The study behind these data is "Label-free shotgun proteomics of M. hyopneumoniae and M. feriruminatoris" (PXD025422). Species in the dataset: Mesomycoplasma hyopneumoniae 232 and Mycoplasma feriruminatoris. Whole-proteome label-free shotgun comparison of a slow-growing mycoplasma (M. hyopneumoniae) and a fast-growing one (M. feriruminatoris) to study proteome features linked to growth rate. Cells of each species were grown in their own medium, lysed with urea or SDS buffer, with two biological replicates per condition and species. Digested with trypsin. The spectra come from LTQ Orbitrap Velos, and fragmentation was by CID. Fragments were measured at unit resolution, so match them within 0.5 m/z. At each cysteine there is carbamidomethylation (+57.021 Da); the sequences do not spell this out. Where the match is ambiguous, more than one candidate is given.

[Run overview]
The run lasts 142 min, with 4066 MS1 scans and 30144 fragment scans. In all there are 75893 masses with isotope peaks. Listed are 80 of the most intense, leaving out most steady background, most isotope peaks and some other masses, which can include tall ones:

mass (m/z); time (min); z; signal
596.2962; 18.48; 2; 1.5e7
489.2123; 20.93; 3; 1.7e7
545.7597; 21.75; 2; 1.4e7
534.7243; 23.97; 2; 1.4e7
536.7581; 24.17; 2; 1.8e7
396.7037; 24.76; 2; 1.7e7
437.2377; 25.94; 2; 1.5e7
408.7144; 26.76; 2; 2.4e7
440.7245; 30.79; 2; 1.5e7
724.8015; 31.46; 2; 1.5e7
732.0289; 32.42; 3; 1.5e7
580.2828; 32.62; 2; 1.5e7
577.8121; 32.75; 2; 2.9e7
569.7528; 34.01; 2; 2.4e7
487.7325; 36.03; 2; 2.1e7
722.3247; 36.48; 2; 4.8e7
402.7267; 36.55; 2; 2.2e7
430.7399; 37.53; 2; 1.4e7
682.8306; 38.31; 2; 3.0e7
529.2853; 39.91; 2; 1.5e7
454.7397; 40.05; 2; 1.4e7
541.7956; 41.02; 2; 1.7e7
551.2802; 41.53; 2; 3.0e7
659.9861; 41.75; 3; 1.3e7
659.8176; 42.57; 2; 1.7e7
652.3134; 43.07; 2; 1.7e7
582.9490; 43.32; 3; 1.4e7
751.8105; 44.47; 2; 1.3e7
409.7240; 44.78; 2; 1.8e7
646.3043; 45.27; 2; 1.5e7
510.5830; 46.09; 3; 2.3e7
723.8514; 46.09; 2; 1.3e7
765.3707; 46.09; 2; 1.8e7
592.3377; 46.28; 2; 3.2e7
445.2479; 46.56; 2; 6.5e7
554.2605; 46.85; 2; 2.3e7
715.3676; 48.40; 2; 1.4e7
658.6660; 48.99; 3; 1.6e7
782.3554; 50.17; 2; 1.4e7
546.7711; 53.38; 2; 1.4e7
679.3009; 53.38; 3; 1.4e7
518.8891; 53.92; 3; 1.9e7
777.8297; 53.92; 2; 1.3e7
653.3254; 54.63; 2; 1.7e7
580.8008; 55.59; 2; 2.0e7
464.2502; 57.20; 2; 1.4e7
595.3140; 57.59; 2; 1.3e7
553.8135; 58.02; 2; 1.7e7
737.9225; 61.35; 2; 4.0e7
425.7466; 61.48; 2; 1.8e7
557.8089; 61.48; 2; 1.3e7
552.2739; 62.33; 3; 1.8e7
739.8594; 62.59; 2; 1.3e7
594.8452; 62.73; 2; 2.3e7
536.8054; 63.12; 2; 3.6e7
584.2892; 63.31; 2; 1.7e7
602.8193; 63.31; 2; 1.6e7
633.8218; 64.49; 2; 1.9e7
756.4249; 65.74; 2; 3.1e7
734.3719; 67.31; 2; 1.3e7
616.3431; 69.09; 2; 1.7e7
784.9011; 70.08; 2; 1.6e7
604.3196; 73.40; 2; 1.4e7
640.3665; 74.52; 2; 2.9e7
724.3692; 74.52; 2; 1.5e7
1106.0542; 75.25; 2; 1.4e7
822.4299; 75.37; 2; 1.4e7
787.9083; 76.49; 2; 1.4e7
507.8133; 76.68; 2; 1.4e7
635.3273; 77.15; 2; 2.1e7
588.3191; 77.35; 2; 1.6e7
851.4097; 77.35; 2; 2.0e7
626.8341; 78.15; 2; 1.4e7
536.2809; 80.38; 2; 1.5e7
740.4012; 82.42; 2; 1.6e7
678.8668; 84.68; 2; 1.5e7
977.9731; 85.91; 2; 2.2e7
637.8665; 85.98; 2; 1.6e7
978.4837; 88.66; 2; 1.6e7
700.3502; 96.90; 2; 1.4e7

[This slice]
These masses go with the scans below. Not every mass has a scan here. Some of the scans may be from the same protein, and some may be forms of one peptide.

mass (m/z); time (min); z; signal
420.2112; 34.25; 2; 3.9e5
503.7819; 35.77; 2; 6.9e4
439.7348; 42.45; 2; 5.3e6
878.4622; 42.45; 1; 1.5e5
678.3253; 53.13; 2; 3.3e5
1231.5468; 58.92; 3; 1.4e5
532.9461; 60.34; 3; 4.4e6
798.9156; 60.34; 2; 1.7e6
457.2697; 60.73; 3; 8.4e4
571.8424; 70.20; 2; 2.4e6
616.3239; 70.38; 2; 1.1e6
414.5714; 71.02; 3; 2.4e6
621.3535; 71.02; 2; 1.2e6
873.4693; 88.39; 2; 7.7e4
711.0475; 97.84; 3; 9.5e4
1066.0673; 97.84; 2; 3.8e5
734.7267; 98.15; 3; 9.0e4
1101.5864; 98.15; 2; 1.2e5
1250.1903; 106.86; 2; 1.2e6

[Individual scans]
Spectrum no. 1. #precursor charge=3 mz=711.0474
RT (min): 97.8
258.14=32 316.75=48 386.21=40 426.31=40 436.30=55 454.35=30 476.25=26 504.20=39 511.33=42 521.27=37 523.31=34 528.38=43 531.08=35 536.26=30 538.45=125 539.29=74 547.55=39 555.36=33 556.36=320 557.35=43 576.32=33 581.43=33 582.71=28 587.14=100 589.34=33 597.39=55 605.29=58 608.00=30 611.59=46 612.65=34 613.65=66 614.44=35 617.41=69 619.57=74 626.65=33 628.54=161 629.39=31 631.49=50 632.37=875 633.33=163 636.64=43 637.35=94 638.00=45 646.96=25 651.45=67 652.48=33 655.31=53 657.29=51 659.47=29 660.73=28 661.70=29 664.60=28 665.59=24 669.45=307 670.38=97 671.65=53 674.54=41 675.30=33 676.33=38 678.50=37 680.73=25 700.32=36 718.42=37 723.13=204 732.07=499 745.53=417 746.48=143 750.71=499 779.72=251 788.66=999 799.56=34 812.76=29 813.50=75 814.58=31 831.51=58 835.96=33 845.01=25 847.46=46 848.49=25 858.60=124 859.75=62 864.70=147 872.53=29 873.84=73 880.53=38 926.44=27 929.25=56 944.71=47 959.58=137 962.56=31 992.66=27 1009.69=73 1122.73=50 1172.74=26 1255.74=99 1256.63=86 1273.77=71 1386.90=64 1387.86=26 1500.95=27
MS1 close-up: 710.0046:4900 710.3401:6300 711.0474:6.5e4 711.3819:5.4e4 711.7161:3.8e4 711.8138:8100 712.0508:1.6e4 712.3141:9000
Fragment ions:
mz,ion
436.30,y4
632.37,y6 +PV
745.53,y7 +L
858.60,y8 +L
959.58,y9 +T
1122.73,y10 +Y
732.07,y13^2+ +PNE
788.66,y14^2+ +L
845.01,y15^2+ +L
258.14,b3 +SGL
386.21,b4 +Q
556.36,b6 +GL
669.45,b7 +L
880.53,b9 +PN
1009.69,b10 +E
1172.74,b11 +Y
587.14,b11^2+
1273.77,b12 +T
637.35,b12^2+
1386.90,b13 +L
750.71,b14^2+ +L
723.13,y13-H2O^2+
779.72,y14-H2O^2+
864.70,y16-H2O^2+
538.45,b6-H2O
651.45,b7-H2O
1255.74,b12-H2O
628.54,b12-H2O^2+
557.35,b6 isotope
633.33,y6 isotope
670.38,b7 isotope
746.48,y7 isotope
859.75,y8 isotope
1256.63,b12-H2O isotope
1387.86,b13 isotope
Possible sequences:
1. SGLQGLLPNEYTLLPVSSDK, probability 0.99

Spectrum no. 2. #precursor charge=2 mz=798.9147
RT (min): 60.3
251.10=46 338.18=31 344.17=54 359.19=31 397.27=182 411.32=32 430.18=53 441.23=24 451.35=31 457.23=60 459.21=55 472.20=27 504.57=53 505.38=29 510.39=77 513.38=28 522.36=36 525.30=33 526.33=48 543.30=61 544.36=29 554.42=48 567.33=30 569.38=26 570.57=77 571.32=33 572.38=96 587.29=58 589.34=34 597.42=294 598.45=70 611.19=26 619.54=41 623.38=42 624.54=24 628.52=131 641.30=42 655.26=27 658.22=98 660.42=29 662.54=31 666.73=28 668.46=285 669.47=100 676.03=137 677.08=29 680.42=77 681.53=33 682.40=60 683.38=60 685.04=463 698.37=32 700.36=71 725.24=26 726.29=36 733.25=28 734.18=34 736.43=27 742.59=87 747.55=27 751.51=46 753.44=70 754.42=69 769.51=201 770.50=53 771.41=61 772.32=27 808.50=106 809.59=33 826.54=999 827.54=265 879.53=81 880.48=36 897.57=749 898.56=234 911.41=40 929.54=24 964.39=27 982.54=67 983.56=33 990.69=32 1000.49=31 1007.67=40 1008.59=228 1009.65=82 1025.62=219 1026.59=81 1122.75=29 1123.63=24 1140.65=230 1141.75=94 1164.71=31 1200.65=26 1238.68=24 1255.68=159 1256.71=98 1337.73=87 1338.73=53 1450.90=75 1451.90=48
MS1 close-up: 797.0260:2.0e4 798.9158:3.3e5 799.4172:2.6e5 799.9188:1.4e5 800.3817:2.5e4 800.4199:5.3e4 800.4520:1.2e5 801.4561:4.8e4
Fragment ions:
mz,ion
397.27,y3 +HLK
510.39,y4 +I
597.42,y5 +S
668.46,y6 +A
769.51,y7 +T
826.54,y8 +G
897.57,y9 +A
1025.62,y10 +Q
513.38,y10^2+
1140.65,y11 +D
1255.68,y12 +D
628.52,y12^2+
685.04,y13^2+ +I
742.59,y14^2+ +D
457.23,b4
572.38,b5 +D
700.36,b6 +Q
771.41,b7 +A
929.54,b9 +GT
1000.49,b10 +A
1200.65,b12 +SI
1337.73,b13 +H
1450.90,b14 +L
751.51,y7-H2O
808.50,y8-H2O
879.53,y9-H2O
1007.67,y10-H2O
1008.59,y10-NH3
1238.68,y12-NH3
676.03,y13-H2O^2+
682.40,b6-H2O
753.44,b7-H2O
911.41,b9-H2O
982.54,b10-H2O
598.45,y5 isotope
669.47,y6 isotope
770.50,y7 isotope
772.32,b7 isotope
827.54,y8 isotope
898.56,y9 isotope
1009.65,y10-NH3 isotope
1026.59,y10 isotope
1141.75,y11 isotope
1256.71,y12 isotope
1338.73,b13 isotope
1451.90,b14 isotope
Possible sequences:
1. LDIDDQAGTASIHLK, probability 0.99

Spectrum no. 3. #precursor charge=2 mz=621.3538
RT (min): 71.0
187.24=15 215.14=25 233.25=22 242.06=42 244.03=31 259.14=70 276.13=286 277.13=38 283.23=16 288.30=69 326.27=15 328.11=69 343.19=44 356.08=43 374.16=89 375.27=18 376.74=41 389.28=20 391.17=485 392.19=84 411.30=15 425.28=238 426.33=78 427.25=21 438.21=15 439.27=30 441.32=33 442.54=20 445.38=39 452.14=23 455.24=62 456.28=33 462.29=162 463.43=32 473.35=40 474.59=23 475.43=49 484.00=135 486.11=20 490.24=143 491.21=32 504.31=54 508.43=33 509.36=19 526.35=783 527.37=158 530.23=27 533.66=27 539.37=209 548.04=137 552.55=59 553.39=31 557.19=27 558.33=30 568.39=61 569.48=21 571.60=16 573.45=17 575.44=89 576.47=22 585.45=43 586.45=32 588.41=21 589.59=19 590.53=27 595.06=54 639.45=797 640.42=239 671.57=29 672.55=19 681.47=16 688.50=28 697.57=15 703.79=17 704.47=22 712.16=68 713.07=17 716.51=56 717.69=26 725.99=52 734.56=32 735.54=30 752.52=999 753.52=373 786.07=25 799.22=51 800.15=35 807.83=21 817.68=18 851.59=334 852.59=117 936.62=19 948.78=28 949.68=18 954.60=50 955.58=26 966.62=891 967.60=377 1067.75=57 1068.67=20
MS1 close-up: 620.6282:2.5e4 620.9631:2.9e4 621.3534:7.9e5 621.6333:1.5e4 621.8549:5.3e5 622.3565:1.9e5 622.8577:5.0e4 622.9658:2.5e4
Fragment ions:
mz,ion
288.30,y2 +LR
425.28,y3 +H
526.35,y4 +T
639.45,y5 +L
752.52,y6 +L
851.59,y7 +V
966.62,y8 +D
484.00,y8^2+
548.04,y9^2+ +Q
276.13,b2 +FQ
391.17,b3 +D
490.24,b4 +V
716.51,b6 +LL
954.60,b8 +TH
1067.75,b9 +L
508.43,y4-H2O
734.56,y6-H2O
259.14,b2-NH3
374.16,b3-NH3
462.29,a4
575.44,a5
375.27,b3-NH3 isotope
392.19,b3 isotope
491.21,b4 isotope
527.37,y4 isotope
640.42,y5 isotope
717.69,b6 isotope
753.52,y6 isotope
852.59,y7 isotope
955.58,b8 isotope
967.60,y8 isotope
1068.67,b9 isotope
Possible sequences:
1. FQDVLLTHLR, probability 0.99

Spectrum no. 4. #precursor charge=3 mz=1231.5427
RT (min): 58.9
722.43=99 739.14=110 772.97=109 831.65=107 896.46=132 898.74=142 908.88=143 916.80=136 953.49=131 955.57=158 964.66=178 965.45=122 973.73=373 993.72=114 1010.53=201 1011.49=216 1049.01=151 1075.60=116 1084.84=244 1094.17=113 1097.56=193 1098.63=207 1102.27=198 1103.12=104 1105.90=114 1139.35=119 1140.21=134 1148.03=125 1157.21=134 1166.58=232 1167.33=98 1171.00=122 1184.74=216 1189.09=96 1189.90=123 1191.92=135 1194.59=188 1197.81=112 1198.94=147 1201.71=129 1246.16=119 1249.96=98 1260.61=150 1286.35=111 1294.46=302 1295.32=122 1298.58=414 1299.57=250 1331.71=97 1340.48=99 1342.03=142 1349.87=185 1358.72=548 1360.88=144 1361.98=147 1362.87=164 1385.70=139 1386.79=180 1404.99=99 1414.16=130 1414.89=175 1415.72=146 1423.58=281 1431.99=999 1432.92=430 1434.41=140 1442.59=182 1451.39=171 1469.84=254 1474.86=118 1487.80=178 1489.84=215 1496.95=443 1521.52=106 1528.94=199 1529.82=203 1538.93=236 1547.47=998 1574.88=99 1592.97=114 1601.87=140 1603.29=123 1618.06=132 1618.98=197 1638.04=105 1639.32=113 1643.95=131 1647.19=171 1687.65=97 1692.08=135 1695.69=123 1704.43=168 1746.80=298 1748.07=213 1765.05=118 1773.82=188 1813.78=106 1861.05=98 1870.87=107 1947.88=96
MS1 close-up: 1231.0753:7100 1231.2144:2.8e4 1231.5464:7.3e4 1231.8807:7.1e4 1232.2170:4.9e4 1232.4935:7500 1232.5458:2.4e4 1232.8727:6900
Fragment ions:
mz,ion
722.43,y7
896.46,y9 +SS
953.49,y10 +G
1010.53,y11 +G
1097.56,y12 +S
1184.74,y13 +S
1298.58,y15 +GG
1385.70,y16 +S
916.80,y22^2+
973.73,y24^2+ +GG
1294.46,y29^2+
1358.72,y30^2+ +Q
1431.99,y31^2+ +F
1496.95,y32^2+ +E
1547.47,y33^2+ +T
1704.43,y36^2+ +NSI
1489.84,b13
1618.98,b14 +Q(deam)
1748.07,b15 +E
1075.60,b21^2+
1529.82,b33^2+
1773.82,b38^2+
1166.58,y27^2+ or y13-H2O
1361.98,b12 or b29-H2O^2+
1601.87,b35^2+ or b14-NH3
1299.57,y15 isotope
Possible sequences:
1. ALTNSITEFQQQQQ(deam)EGGSGGSGTSGGSSGGSSSGSTDQK, probability 0.25
2. ALTNSITEFQQQQ(deam)QEGGSGGSGTSGGSSGGSSSGSTDQK, probability 0.05
3. something unlisted, probability 0.70

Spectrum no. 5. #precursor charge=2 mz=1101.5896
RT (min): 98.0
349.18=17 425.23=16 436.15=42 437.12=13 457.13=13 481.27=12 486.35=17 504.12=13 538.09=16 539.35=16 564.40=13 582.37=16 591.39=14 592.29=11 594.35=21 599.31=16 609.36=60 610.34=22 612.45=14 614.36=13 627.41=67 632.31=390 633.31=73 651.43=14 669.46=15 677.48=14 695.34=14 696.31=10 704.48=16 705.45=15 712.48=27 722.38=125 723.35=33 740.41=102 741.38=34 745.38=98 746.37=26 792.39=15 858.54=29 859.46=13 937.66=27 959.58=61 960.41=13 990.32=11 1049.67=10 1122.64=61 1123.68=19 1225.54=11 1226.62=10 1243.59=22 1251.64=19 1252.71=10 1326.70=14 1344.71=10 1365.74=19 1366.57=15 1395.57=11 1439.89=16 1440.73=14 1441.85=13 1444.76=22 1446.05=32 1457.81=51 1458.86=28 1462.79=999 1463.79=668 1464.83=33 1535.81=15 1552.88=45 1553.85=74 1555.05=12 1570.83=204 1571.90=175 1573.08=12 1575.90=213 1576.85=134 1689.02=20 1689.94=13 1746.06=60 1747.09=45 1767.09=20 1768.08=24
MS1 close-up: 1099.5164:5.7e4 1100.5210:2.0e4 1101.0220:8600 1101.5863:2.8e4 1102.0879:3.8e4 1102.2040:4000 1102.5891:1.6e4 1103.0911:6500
Against scan 1, this peptide measures about 71.04 Da heavier. The peaks in common include scan 1's y4, y6, y7, y8, y9 and y10. Moved by the same mass: that scan's b6 to 627.41 (b7 here), b7 to 740.41 (b8 here), b11 to 1243.59 (b12 here), b13 to 1457.81 (b14 here).
Fragment ions:
mz,ion
436.15,y4
632.31,y6 +PV
745.38,y7 +L
858.54,y8 +L
959.58,y9 +T
1122.64,y10 +Y
1462.79,y13 +PNE
1575.90,y14 +L
1689.02,y15 +L
1746.06,y16 +G
937.66,y17^2+ +Q
627.41,b7
740.41,b8 +L
1243.59,b12
1457.81,b14 +TL
1570.83,b15 +L
1767.09,b17 +PV
1444.76,y13-H2O
609.36,b7-H2O
722.38,b8-H2O
1552.88,b15-H2O
1553.85,b15-NH3
712.48,a8
437.12,y4 isotope
633.31,y6 isotope
741.38,b8 isotope
746.37,y7 isotope
859.46,y8 isotope
960.41,y9 isotope
1123.68,y10 isotope
1458.86,b14 isotope
1463.79,y13 isotope
1571.90,b15 isotope
1576.85,y14 isotope
1689.94,y15 isotope
1747.09,y16 isotope
1768.08,b17 isotope
Possible sequences:
1. ASGLQGLLPNEYTLLPVSSDK, probability 0.99

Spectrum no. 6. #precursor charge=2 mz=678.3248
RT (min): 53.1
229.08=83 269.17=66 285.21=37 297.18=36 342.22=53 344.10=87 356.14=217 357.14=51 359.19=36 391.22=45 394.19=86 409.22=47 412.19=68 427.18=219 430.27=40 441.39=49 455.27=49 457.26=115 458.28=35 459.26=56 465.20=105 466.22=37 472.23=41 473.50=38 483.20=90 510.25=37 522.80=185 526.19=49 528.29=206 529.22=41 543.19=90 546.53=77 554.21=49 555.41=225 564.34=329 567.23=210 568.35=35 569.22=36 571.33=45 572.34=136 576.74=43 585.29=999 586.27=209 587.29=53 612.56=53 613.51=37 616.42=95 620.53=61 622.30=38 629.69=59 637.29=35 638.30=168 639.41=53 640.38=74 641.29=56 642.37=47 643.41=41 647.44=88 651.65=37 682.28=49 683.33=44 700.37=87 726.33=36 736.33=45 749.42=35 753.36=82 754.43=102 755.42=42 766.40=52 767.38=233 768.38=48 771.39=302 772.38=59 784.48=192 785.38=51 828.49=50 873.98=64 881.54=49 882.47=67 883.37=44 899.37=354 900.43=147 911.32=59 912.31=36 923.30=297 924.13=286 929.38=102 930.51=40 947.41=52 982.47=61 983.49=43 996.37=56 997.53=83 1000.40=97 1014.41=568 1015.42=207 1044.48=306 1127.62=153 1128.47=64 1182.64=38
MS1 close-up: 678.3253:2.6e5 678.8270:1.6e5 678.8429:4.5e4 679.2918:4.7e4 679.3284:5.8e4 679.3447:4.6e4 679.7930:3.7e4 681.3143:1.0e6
Compared with scan 2, the neutral mass is about 241.18 Da lighter. Shared peaks include that scan's b4, b5, b6, b7, b9 and b10. Moved by the same mass: scan 2's y4 to 269.17 (y2 here), y5 to 356.14 (y3 here), y6 to 427.18 (y4 here), y7 to 528.29 (y5 here), y8 to 585.29 (y6 here).
Fragment ions:
mz,ion
269.17,y2 +IH
356.14,y3 +S
427.18,y4 +A
528.29,y5 +T
585.29,y6 +G
784.48,y8 +QA
899.37,y9 +D
1014.41,y10 +D
1127.62,y11 +I
564.34,y11^2+
229.08,b2 +LD
342.22,b3 +I
457.26,b4 +D
572.34,b5 +D
700.37,b6 +Q
771.39,b7 +A
828.49,b8 +G
929.38,b9 +T
1000.40,b10 +A
409.22,y4-H2O
510.25,y5-H2O
567.23,y6-H2O
638.30,y7-H2O
766.40,y8-H2O
767.38,y8-NH3
882.47,y9-NH3
996.37,y10-H2O
997.53,y10-NH3
554.21,b5-H2O
682.28,b6-H2O
753.36,b7-H2O
754.43,b7-NH3
911.32,b9-H2O
982.47,b10-H2O
1182.64,b12-H2O
357.14,y3 isotope
458.28,b4 isotope
529.22,y5 isotope
568.35,y6-H2O isotope
586.27,y6 isotope
639.41,y7-H2O isotope
755.42,b7-NH3 isotope
768.38,y8-NH3 isotope
772.38,b7 isotope
785.38,y8 isotope
883.37,y9-NH3 isotope
900.43,y9 isotope
930.51,b9 isotope
1015.42,y10 isotope
1128.47,y11 isotope
Possible sequences:
1. LDIDDQAGTASIH, probability 0.99

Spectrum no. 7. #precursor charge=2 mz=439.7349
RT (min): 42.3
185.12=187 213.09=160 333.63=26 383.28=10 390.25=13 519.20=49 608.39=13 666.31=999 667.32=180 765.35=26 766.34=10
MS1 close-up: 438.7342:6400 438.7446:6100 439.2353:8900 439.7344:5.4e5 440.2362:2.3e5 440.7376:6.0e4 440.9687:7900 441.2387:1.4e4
Fragment ions:
mz,ion
390.25,y3 +NEK
519.20,y4 +E
666.31,y5 +F
333.63,y5^2+
765.35,y6 +V
213.09,b2 +LV
185.12,a2
667.32,y5 isotope
766.34,y6 isotope
Possible sequences:
1. LVFENEK, probability 0.99

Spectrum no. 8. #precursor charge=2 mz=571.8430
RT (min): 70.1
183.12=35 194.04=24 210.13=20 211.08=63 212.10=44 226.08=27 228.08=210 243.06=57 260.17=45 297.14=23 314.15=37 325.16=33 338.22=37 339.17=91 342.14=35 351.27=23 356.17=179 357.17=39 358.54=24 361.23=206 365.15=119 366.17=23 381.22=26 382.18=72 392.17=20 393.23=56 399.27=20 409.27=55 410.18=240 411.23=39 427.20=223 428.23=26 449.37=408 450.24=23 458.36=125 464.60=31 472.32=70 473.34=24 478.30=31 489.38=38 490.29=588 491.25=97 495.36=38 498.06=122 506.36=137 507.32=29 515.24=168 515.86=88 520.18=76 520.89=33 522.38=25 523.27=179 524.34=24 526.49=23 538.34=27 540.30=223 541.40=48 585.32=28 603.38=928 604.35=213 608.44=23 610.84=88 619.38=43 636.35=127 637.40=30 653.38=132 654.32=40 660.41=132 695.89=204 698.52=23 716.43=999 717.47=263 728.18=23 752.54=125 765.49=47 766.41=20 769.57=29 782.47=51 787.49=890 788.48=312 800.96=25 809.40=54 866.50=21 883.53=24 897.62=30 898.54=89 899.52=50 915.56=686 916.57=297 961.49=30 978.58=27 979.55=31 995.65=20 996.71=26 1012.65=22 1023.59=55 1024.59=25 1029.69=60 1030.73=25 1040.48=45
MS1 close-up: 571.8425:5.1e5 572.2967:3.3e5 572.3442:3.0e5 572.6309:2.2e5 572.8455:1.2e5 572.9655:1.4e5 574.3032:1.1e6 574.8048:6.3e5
Fragment ions:
mz,ion
260.17,y2 +LK
361.23,y3 +T
490.29,y4 +E
603.38,y5 +L
716.43,y6 +L
787.49,y7 +A
915.56,y8 +Q
458.36,y8^2+
515.24,y9^2+ +N
228.08,b2 +LN
356.17,b3 +Q
427.20,b4 +A
540.30,b5 +L
653.38,b6 +L
782.47,b7 +E
883.53,b8 +T
996.71,b9 +L
585.32,y5-H2O
698.52,y6-H2O
897.62,y8-H2O
898.54,y8-NH3
449.37,y8-H2O^2+
506.36,y9-H2O^2+
210.13,b2-H2O
211.08,b2-NH3
338.22,b3-H2O
339.17,b3-NH3
409.27,b4-H2O
410.18,b4-NH3
522.38,b5-H2O
523.27,b5-NH3
636.35,b6-NH3
765.49,b7-NH3
866.50,b8-NH3
978.58,b9-H2O
979.55,b9-NH3
399.27,a4
357.17,b3 isotope
411.23,b4-NH3 isotope
428.23,b4 isotope
491.25,y4 isotope
524.34,b5-NH3 isotope
541.40,b5 isotope
604.35,y5 isotope
637.40,b6-NH3 isotope
654.32,b6 isotope
717.47,y6 isotope
766.41,b7-NH3 isotope
788.48,y7 isotope
899.52,y8-NH3 isotope
916.57,y8 isotope
Possible sequences:
1. LNQALLETLK, probability 0.99

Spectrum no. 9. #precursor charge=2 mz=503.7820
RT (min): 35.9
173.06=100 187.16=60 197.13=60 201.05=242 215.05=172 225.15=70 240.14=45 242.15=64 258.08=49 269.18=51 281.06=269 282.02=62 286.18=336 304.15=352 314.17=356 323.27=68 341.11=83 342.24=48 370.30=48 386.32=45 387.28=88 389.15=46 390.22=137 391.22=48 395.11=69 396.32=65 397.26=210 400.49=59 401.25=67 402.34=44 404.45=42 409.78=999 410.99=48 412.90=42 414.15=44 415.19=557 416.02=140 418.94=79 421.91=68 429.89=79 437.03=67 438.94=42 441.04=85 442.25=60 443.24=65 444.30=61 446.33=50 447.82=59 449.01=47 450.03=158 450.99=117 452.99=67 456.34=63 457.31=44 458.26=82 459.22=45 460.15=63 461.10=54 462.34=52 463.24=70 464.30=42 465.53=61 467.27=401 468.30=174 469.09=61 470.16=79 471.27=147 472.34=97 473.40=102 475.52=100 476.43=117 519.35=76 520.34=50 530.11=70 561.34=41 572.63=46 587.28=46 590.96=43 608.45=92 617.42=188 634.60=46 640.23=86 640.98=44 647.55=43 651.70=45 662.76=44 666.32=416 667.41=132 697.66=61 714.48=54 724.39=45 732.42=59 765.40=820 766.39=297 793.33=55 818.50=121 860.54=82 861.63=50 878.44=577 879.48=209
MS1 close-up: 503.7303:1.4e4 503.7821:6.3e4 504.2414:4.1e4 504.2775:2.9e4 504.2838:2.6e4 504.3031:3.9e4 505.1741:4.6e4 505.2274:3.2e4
Relative to scan 7, the neutral mass is about 128.09 Da heavier. Shared peaks include scan 7's y3, y4, y5 and y6.
Fragment ions:
mz,ion
390.22,y3 +NEK
519.35,y4 +E
666.32,y5 +F
765.40,y6 +V
878.44,y7 +L
242.15,b2 +KL
617.42,b5 +VFE
860.54,b7 +NE
225.15,b2-NH3
323.27,b3-H2O
471.27,b4-NH3
714.48,b6-NH3
391.22,y3 isotope
667.41,y5 isotope
766.39,y6 isotope
861.63,b7 isotope
879.48,y7 isotope
Possible sequences:
1. KLVFENEK, probability 0.99

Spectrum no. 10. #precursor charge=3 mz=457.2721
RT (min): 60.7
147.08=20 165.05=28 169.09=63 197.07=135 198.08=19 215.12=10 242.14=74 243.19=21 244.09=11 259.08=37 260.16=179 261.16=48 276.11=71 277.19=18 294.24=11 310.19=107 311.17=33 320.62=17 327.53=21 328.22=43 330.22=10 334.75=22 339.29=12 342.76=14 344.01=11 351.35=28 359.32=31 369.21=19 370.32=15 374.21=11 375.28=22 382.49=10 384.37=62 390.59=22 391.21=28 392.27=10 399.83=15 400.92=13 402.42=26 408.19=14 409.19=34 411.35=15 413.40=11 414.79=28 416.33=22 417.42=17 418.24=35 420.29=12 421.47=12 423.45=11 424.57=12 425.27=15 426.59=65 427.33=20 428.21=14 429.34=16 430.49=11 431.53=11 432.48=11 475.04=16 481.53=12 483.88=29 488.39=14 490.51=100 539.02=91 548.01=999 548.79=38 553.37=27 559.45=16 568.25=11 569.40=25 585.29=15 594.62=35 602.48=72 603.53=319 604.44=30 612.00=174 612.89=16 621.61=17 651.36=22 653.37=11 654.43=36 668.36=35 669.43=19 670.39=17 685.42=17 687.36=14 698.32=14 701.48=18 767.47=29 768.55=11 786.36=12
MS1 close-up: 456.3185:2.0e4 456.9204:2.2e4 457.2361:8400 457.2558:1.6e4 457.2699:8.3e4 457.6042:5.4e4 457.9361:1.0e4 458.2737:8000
Compared with scan 3, the neutral mass is about 128.10 Da heavier. Shared peaks include that scan's b2 and b3. Shifted by that mass, divided by the ion's charge: scan 3's y2 to 416.33 (y3 here), y3 to 553.37 (y4 here), y4 to 654.43 (y5 here), y5 to 767.47 (y6 here), y8^2+ to 548.01 (y9^2+ here).
Fragment ions:
mz,ion
416.33,y3 +LRK
553.37,y4 +H
654.43,y5 +T
767.47,y6 +L
384.37,y6^2+
548.01,y9^2+ +DVL
612.00,y10^2+ +Q
276.11,b2 +FQ
391.21,b3 +D
539.02,y9-H2O^2+
490.51,y8^2+ or b4
603.53,b5 or b10-H2O^2+
392.27,b3 isotope
768.55,y6 isotope
Possible sequences:
1. FQDVLLTHLRK, probability 0.99

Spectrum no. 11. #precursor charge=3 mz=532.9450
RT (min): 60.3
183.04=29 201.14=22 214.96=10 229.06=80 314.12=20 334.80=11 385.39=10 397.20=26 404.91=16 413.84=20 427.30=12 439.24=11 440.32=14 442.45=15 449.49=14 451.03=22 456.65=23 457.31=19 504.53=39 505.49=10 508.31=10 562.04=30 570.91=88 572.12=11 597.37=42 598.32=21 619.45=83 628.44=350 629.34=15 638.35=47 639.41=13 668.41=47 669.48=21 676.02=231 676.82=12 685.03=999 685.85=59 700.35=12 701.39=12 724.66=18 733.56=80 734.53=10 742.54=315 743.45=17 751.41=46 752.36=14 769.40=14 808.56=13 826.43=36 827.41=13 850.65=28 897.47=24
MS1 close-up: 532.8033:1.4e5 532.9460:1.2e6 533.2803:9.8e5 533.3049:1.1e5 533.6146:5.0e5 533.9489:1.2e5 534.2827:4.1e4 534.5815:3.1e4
Same neutral mass as scan 2, in a different charge state and at about the same time. Recurring here: scan 2's y3, y5, y6, y8, y9, y12^2+, y13^2+ and y14^2+.
Fragment ions:
mz,ion
397.20,y3 +HLK
597.37,y5 +SI
668.41,y6 +A
826.43,y8 +GT
413.84,y8^2+
897.47,y9 +A
570.91,y11^2+ +DQ
628.44,y12^2+ +D
685.03,y13^2+ +I
742.54,y14^2+ +D
229.06,b2 +LD
751.41,y7-H2O
619.45,y12-H2O^2+
676.02,y13-H2O^2+
733.56,y14-H2O^2+
201.14,a2
598.32,y5 isotope
752.36,y7-H2O isotope
827.41,y8 isotope
Possible sequences:
1. LDIDDQAGTASIHLK, probability 0.99

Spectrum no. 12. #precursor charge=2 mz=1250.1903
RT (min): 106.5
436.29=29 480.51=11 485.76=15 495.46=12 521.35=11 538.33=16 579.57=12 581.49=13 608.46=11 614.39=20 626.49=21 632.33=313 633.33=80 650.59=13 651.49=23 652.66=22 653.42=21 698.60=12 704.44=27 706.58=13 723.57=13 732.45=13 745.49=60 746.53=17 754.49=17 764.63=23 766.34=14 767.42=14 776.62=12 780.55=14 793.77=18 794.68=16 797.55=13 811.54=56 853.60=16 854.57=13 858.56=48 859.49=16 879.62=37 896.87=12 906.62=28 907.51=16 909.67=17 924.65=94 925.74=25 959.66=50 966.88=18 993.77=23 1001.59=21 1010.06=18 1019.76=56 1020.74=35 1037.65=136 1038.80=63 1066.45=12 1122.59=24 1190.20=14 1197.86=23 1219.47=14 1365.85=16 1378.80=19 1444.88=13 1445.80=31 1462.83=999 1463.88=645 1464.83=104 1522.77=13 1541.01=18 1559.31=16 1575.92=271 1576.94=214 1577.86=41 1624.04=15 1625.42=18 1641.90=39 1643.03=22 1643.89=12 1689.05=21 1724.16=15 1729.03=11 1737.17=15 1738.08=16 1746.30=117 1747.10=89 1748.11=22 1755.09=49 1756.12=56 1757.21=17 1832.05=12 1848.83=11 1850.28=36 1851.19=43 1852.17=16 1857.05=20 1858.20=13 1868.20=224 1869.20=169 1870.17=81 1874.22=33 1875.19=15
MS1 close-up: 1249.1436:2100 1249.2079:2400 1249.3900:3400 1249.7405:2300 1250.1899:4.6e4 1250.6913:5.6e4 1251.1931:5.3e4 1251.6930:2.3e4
Relative to scan 5, this peptide measures about 297.20 Da heavier. Recurring here: that scan's y6, y7, y8, y9, y10, y13, y14 and y15. Moved by the same mass: scan 5's b7 to 924.65 (b10 here), b8 to 1037.65 (b11 here), b14 to 1755.09 (b17 here), b15 to 1868.20 (b18 here).
Fragment ions:
mz,ion
436.29,y4
632.33,y6 +PV
745.49,y7 +L
858.56,y8 +L
959.66,y9 +T
1122.59,y10 +Y
1462.83,y13 +PNE
1575.92,y14 +L
1689.05,y15 +L
626.49,b7
811.54,b9 +QG
924.65,b10 +L
1037.65,b11 +L
1641.90,b16
1755.09,b17 +L
1868.20,b18 +L
1445.80,y13-NH3
906.62,b10-H2O
1019.76,b11-H2O
633.33,y6 isotope
746.53,y7 isotope
859.49,y8 isotope
925.74,b10 isotope
1038.80,b11 isotope
1463.88,y13 isotope
1576.94,y14 isotope
1643.03,b16 isotope
1756.12,b17 isotope
1869.20,b18 isotope
Possible sequences:
1. LLAASGLQGLLPNEYTLLPVSSDK, probability 0.99

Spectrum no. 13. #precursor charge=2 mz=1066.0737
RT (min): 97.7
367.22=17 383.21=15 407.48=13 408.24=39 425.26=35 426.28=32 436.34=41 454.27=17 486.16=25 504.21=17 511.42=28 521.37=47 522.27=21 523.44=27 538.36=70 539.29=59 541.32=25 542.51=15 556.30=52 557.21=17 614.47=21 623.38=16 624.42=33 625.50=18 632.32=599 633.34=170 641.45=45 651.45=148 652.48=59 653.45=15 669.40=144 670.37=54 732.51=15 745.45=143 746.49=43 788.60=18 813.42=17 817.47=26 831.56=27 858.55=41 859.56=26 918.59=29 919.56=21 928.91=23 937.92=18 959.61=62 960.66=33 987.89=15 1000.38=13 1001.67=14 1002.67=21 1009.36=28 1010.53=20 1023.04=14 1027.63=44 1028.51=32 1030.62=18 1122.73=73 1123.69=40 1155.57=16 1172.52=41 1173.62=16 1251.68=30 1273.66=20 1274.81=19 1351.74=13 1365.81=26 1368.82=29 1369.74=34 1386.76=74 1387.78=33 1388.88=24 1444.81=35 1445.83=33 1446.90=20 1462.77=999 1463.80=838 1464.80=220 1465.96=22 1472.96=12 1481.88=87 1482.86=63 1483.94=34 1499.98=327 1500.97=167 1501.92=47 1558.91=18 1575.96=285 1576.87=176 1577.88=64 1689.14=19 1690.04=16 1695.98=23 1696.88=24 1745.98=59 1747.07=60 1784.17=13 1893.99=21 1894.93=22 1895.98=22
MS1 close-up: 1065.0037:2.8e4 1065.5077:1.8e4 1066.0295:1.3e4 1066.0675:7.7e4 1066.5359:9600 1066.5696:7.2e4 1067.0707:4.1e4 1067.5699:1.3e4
The same neutral mass as scan 1, at another charge and at about the same time. The peaks in common include scan 1's b12, b13, y4, y6, y7, y8, y9 and y10.
Fragment ions:
mz,ion
436.34,y4
632.32,y6 +PV
745.45,y7 +L
858.55,y8 +L
959.61,y9 +T
1122.73,y10 +Y
1251.68,y11 +E
1365.81,y12 +N
1462.77,y13 +P
1575.96,y14 +L
1745.98,y16 +GL
556.30,b6
669.40,b7 +L
1172.52,b11
1273.66,b12 +T
1386.76,b13 +L
1499.98,b14 +L
1695.98,b16 +PV
1444.81,y13-H2O
425.26,b5-H2O
538.36,b6-H2O
651.45,b7-H2O
1368.82,b13-H2O
1369.74,b13-NH3
1481.88,b14-H2O
641.45,a7
557.21,b6 isotope
633.34,y6 isotope
670.37,b7 isotope
746.49,y7 isotope
859.56,y8 isotope
960.66,y9 isotope
1123.69,y10 isotope
1173.62,b11 isotope
1274.81,b12 isotope
1387.78,b13 isotope
1463.80,y13 isotope
1500.97,b14 isotope
1576.87,y14 isotope
1696.88,b16 isotope
1747.07,y16 isotope
Possible sequences:
1. SGLQGLLPNEYTLLPVSSDK, probability 0.99

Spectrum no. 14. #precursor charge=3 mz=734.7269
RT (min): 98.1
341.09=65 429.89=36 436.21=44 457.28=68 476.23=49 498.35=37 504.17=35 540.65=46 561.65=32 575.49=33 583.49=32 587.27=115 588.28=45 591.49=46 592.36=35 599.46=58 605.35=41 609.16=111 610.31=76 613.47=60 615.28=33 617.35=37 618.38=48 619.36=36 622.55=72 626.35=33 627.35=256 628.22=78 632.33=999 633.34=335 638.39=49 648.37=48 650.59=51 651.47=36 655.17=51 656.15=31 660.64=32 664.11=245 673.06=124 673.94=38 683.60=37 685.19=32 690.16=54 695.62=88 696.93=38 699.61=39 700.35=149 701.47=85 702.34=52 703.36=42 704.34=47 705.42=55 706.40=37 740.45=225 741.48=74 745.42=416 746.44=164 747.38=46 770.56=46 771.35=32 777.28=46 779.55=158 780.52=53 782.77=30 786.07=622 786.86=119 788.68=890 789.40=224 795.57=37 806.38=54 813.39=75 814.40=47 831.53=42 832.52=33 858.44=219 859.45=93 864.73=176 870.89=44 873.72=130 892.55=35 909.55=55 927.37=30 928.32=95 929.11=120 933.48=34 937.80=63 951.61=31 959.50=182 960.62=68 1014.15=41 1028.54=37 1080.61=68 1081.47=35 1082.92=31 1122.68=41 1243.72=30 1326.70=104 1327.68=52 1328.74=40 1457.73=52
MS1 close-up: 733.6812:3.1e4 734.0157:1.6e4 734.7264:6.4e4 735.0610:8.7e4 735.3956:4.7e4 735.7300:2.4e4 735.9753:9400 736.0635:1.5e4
The same neutral mass as scan 5, in a different charge state and at about the same time. Shared peaks include that scan's b12, b14, y4, y6, y7, y8, y9 and y10.
Fragment ions:
mz,ion
436.21,y4
632.33,y6 +PV
745.42,y7 +L
858.44,y8 +L
959.50,y9 +T
1122.68,y10 +Y
626.35,y11^2+ +E
788.68,y14^2+ +LPN
873.72,y16^2+ +GL
457.28,b5
627.35,b7 +GL
740.45,b8 +L
951.61,b10 +PN
476.23,b10^2+
1080.61,b11 +E
1243.72,b12 +Y
673.06,b13^2+ +T
1457.73,b14 +L
786.07,b15^2+ +L
1028.54,b20^2+
615.28,y6-NH3
779.55,y14-H2O^2+
933.48,b10-H2O
1326.70,b13-H2O
664.11,b13-H2O^2+
628.22,b7 isotope
633.34,y6 isotope
741.48,b8 isotope
746.44,y7 isotope
859.45,y8 isotope
960.62,y9 isotope
1081.47,b11 isotope
Possible sequences:
1. ASGLQGLLPNEYTLLPVSSDK, probability 0.99

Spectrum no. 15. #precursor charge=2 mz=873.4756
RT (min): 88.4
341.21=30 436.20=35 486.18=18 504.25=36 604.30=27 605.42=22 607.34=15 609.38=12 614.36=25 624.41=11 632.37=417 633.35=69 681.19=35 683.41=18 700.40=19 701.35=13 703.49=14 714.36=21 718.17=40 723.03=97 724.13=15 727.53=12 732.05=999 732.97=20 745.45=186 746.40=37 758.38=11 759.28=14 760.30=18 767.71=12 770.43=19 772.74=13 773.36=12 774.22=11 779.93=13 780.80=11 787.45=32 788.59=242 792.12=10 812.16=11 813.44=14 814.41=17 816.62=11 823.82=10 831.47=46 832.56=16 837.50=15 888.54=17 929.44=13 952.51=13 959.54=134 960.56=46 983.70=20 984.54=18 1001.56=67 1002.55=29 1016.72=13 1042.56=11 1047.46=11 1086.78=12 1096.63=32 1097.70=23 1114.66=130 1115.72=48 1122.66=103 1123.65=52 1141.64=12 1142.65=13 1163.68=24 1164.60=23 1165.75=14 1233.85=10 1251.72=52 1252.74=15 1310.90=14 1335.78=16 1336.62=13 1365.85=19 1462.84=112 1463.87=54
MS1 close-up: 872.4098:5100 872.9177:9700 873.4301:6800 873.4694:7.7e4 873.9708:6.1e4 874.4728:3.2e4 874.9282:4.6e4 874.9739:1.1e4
Relative to scan 1, this peptide measures about 385.18 Da lighter. Shared peaks include scan 1's y4, y6, y7, y9, y10, y13^2+ and y14^2+. Shifted by that mass: that scan's b11 to 787.45 (b7 here), b13 to 1001.56 (b9 here).
Fragment ions:
mz,ion
436.20,y4
632.37,y6 +PV
745.45,y7 +L
959.54,y9 +TL
1122.66,y10 +Y
1251.72,y11 +E
1462.84,y13 +PN
732.05,y13^2+
788.59,y14^2+ +L
787.45,b7
1001.56,b9 +TL
1114.66,b10 +L
614.36,y6-H2O
723.03,y13-H2O^2+
983.70,b9-H2O
1096.63,b10-H2O
633.35,y6 isotope
746.40,y7 isotope
960.56,y9 isotope
1002.55,b9 isotope
1115.72,b10 isotope
1123.65,y10 isotope
1252.74,y11 isotope
1463.87,y13 isotope
Possible sequences:
1. GLLPNEYTLLPVSSDK, probability 0.90

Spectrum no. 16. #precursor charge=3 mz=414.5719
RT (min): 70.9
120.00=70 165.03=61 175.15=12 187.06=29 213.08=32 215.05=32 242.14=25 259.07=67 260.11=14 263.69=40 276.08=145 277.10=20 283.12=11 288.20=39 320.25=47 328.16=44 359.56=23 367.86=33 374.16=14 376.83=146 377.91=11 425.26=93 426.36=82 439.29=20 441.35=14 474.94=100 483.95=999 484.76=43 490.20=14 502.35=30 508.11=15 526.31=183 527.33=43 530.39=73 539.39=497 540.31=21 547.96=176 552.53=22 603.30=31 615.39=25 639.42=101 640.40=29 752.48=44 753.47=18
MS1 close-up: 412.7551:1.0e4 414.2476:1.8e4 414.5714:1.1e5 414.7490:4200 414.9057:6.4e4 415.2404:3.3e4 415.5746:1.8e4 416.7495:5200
The same neutral mass as scan 3, in a different charge state and at about the same time. Recurring here: scan 3's b4, y2, y3, y4, y5, y6, y8^2+ and y9^2+.
Fragment ions:
mz,ion
175.15,y1 +R
288.20,y2 +L
425.26,y3 +H
526.31,y4 +T
263.69,y4^2+
639.42,y5 +L
320.25,y5^2+
752.48,y6 +L
376.83,y6^2+
483.95,y8^2+ +DV
547.96,y9^2+ +Q
276.08,b2 +FQ
490.20,b4 +DV
603.30,b5 +L
474.94,y8-H2O^2+
259.07,b2-NH3
527.33,y4 isotope
640.40,y5 isotope
753.47,y6 isotope
Possible sequences:
1. FQDVLLTHLR, probability 0.99

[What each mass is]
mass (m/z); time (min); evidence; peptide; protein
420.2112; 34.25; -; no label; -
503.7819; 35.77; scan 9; KLVFENEK; p110
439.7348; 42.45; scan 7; LVFENEK; p110
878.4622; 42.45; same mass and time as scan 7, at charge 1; LVFENEK; p110
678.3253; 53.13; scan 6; LDIDDQAGTASIH; p110
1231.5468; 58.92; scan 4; ALTNSITEFQQQQQ(deam)EGGSGGSGTSGGSSGGSSSGSTDQK (only a guess); p110, if the peptide is right
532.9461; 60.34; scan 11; LDIDDQAGTASIHLK; p110
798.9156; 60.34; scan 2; LDIDDQAGTASIHLK; p110
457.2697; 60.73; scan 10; FQDVLLTHLRK; p110
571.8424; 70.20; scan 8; LNQALLETLK; p110
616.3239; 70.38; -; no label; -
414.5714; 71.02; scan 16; FQDVLLTHLR; p110
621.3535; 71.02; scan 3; FQDVLLTHLR; p110
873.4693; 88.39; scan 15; GLLPNEYTLLPVSSDK; p110
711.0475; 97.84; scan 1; SGLQGLLPNEYTLLPVSSDK; p110
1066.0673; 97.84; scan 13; SGLQGLLPNEYTLLPVSSDK; p110
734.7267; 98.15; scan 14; ASGLQGLLPNEYTLLPVSSDK; p110
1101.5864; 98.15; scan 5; ASGLQGLLPNEYTLLPVSSDK; p110
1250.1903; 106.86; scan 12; LLAASGLQGLLPNEYTLLPVSSDK; p110

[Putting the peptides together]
- Scans 1, 2, 3, 5, 6, 7, 8, 9, 10, 11, 12, 13, 14, 15 and 16: 11 peptides of P110 membrane protein (p110, Q600G1, Mesomycoplasma hyopneumoniae). These scans cover residues 199-209, 333-350, 357-380 and 385-399 of its 1410 residues. Scan 4 may belong here too.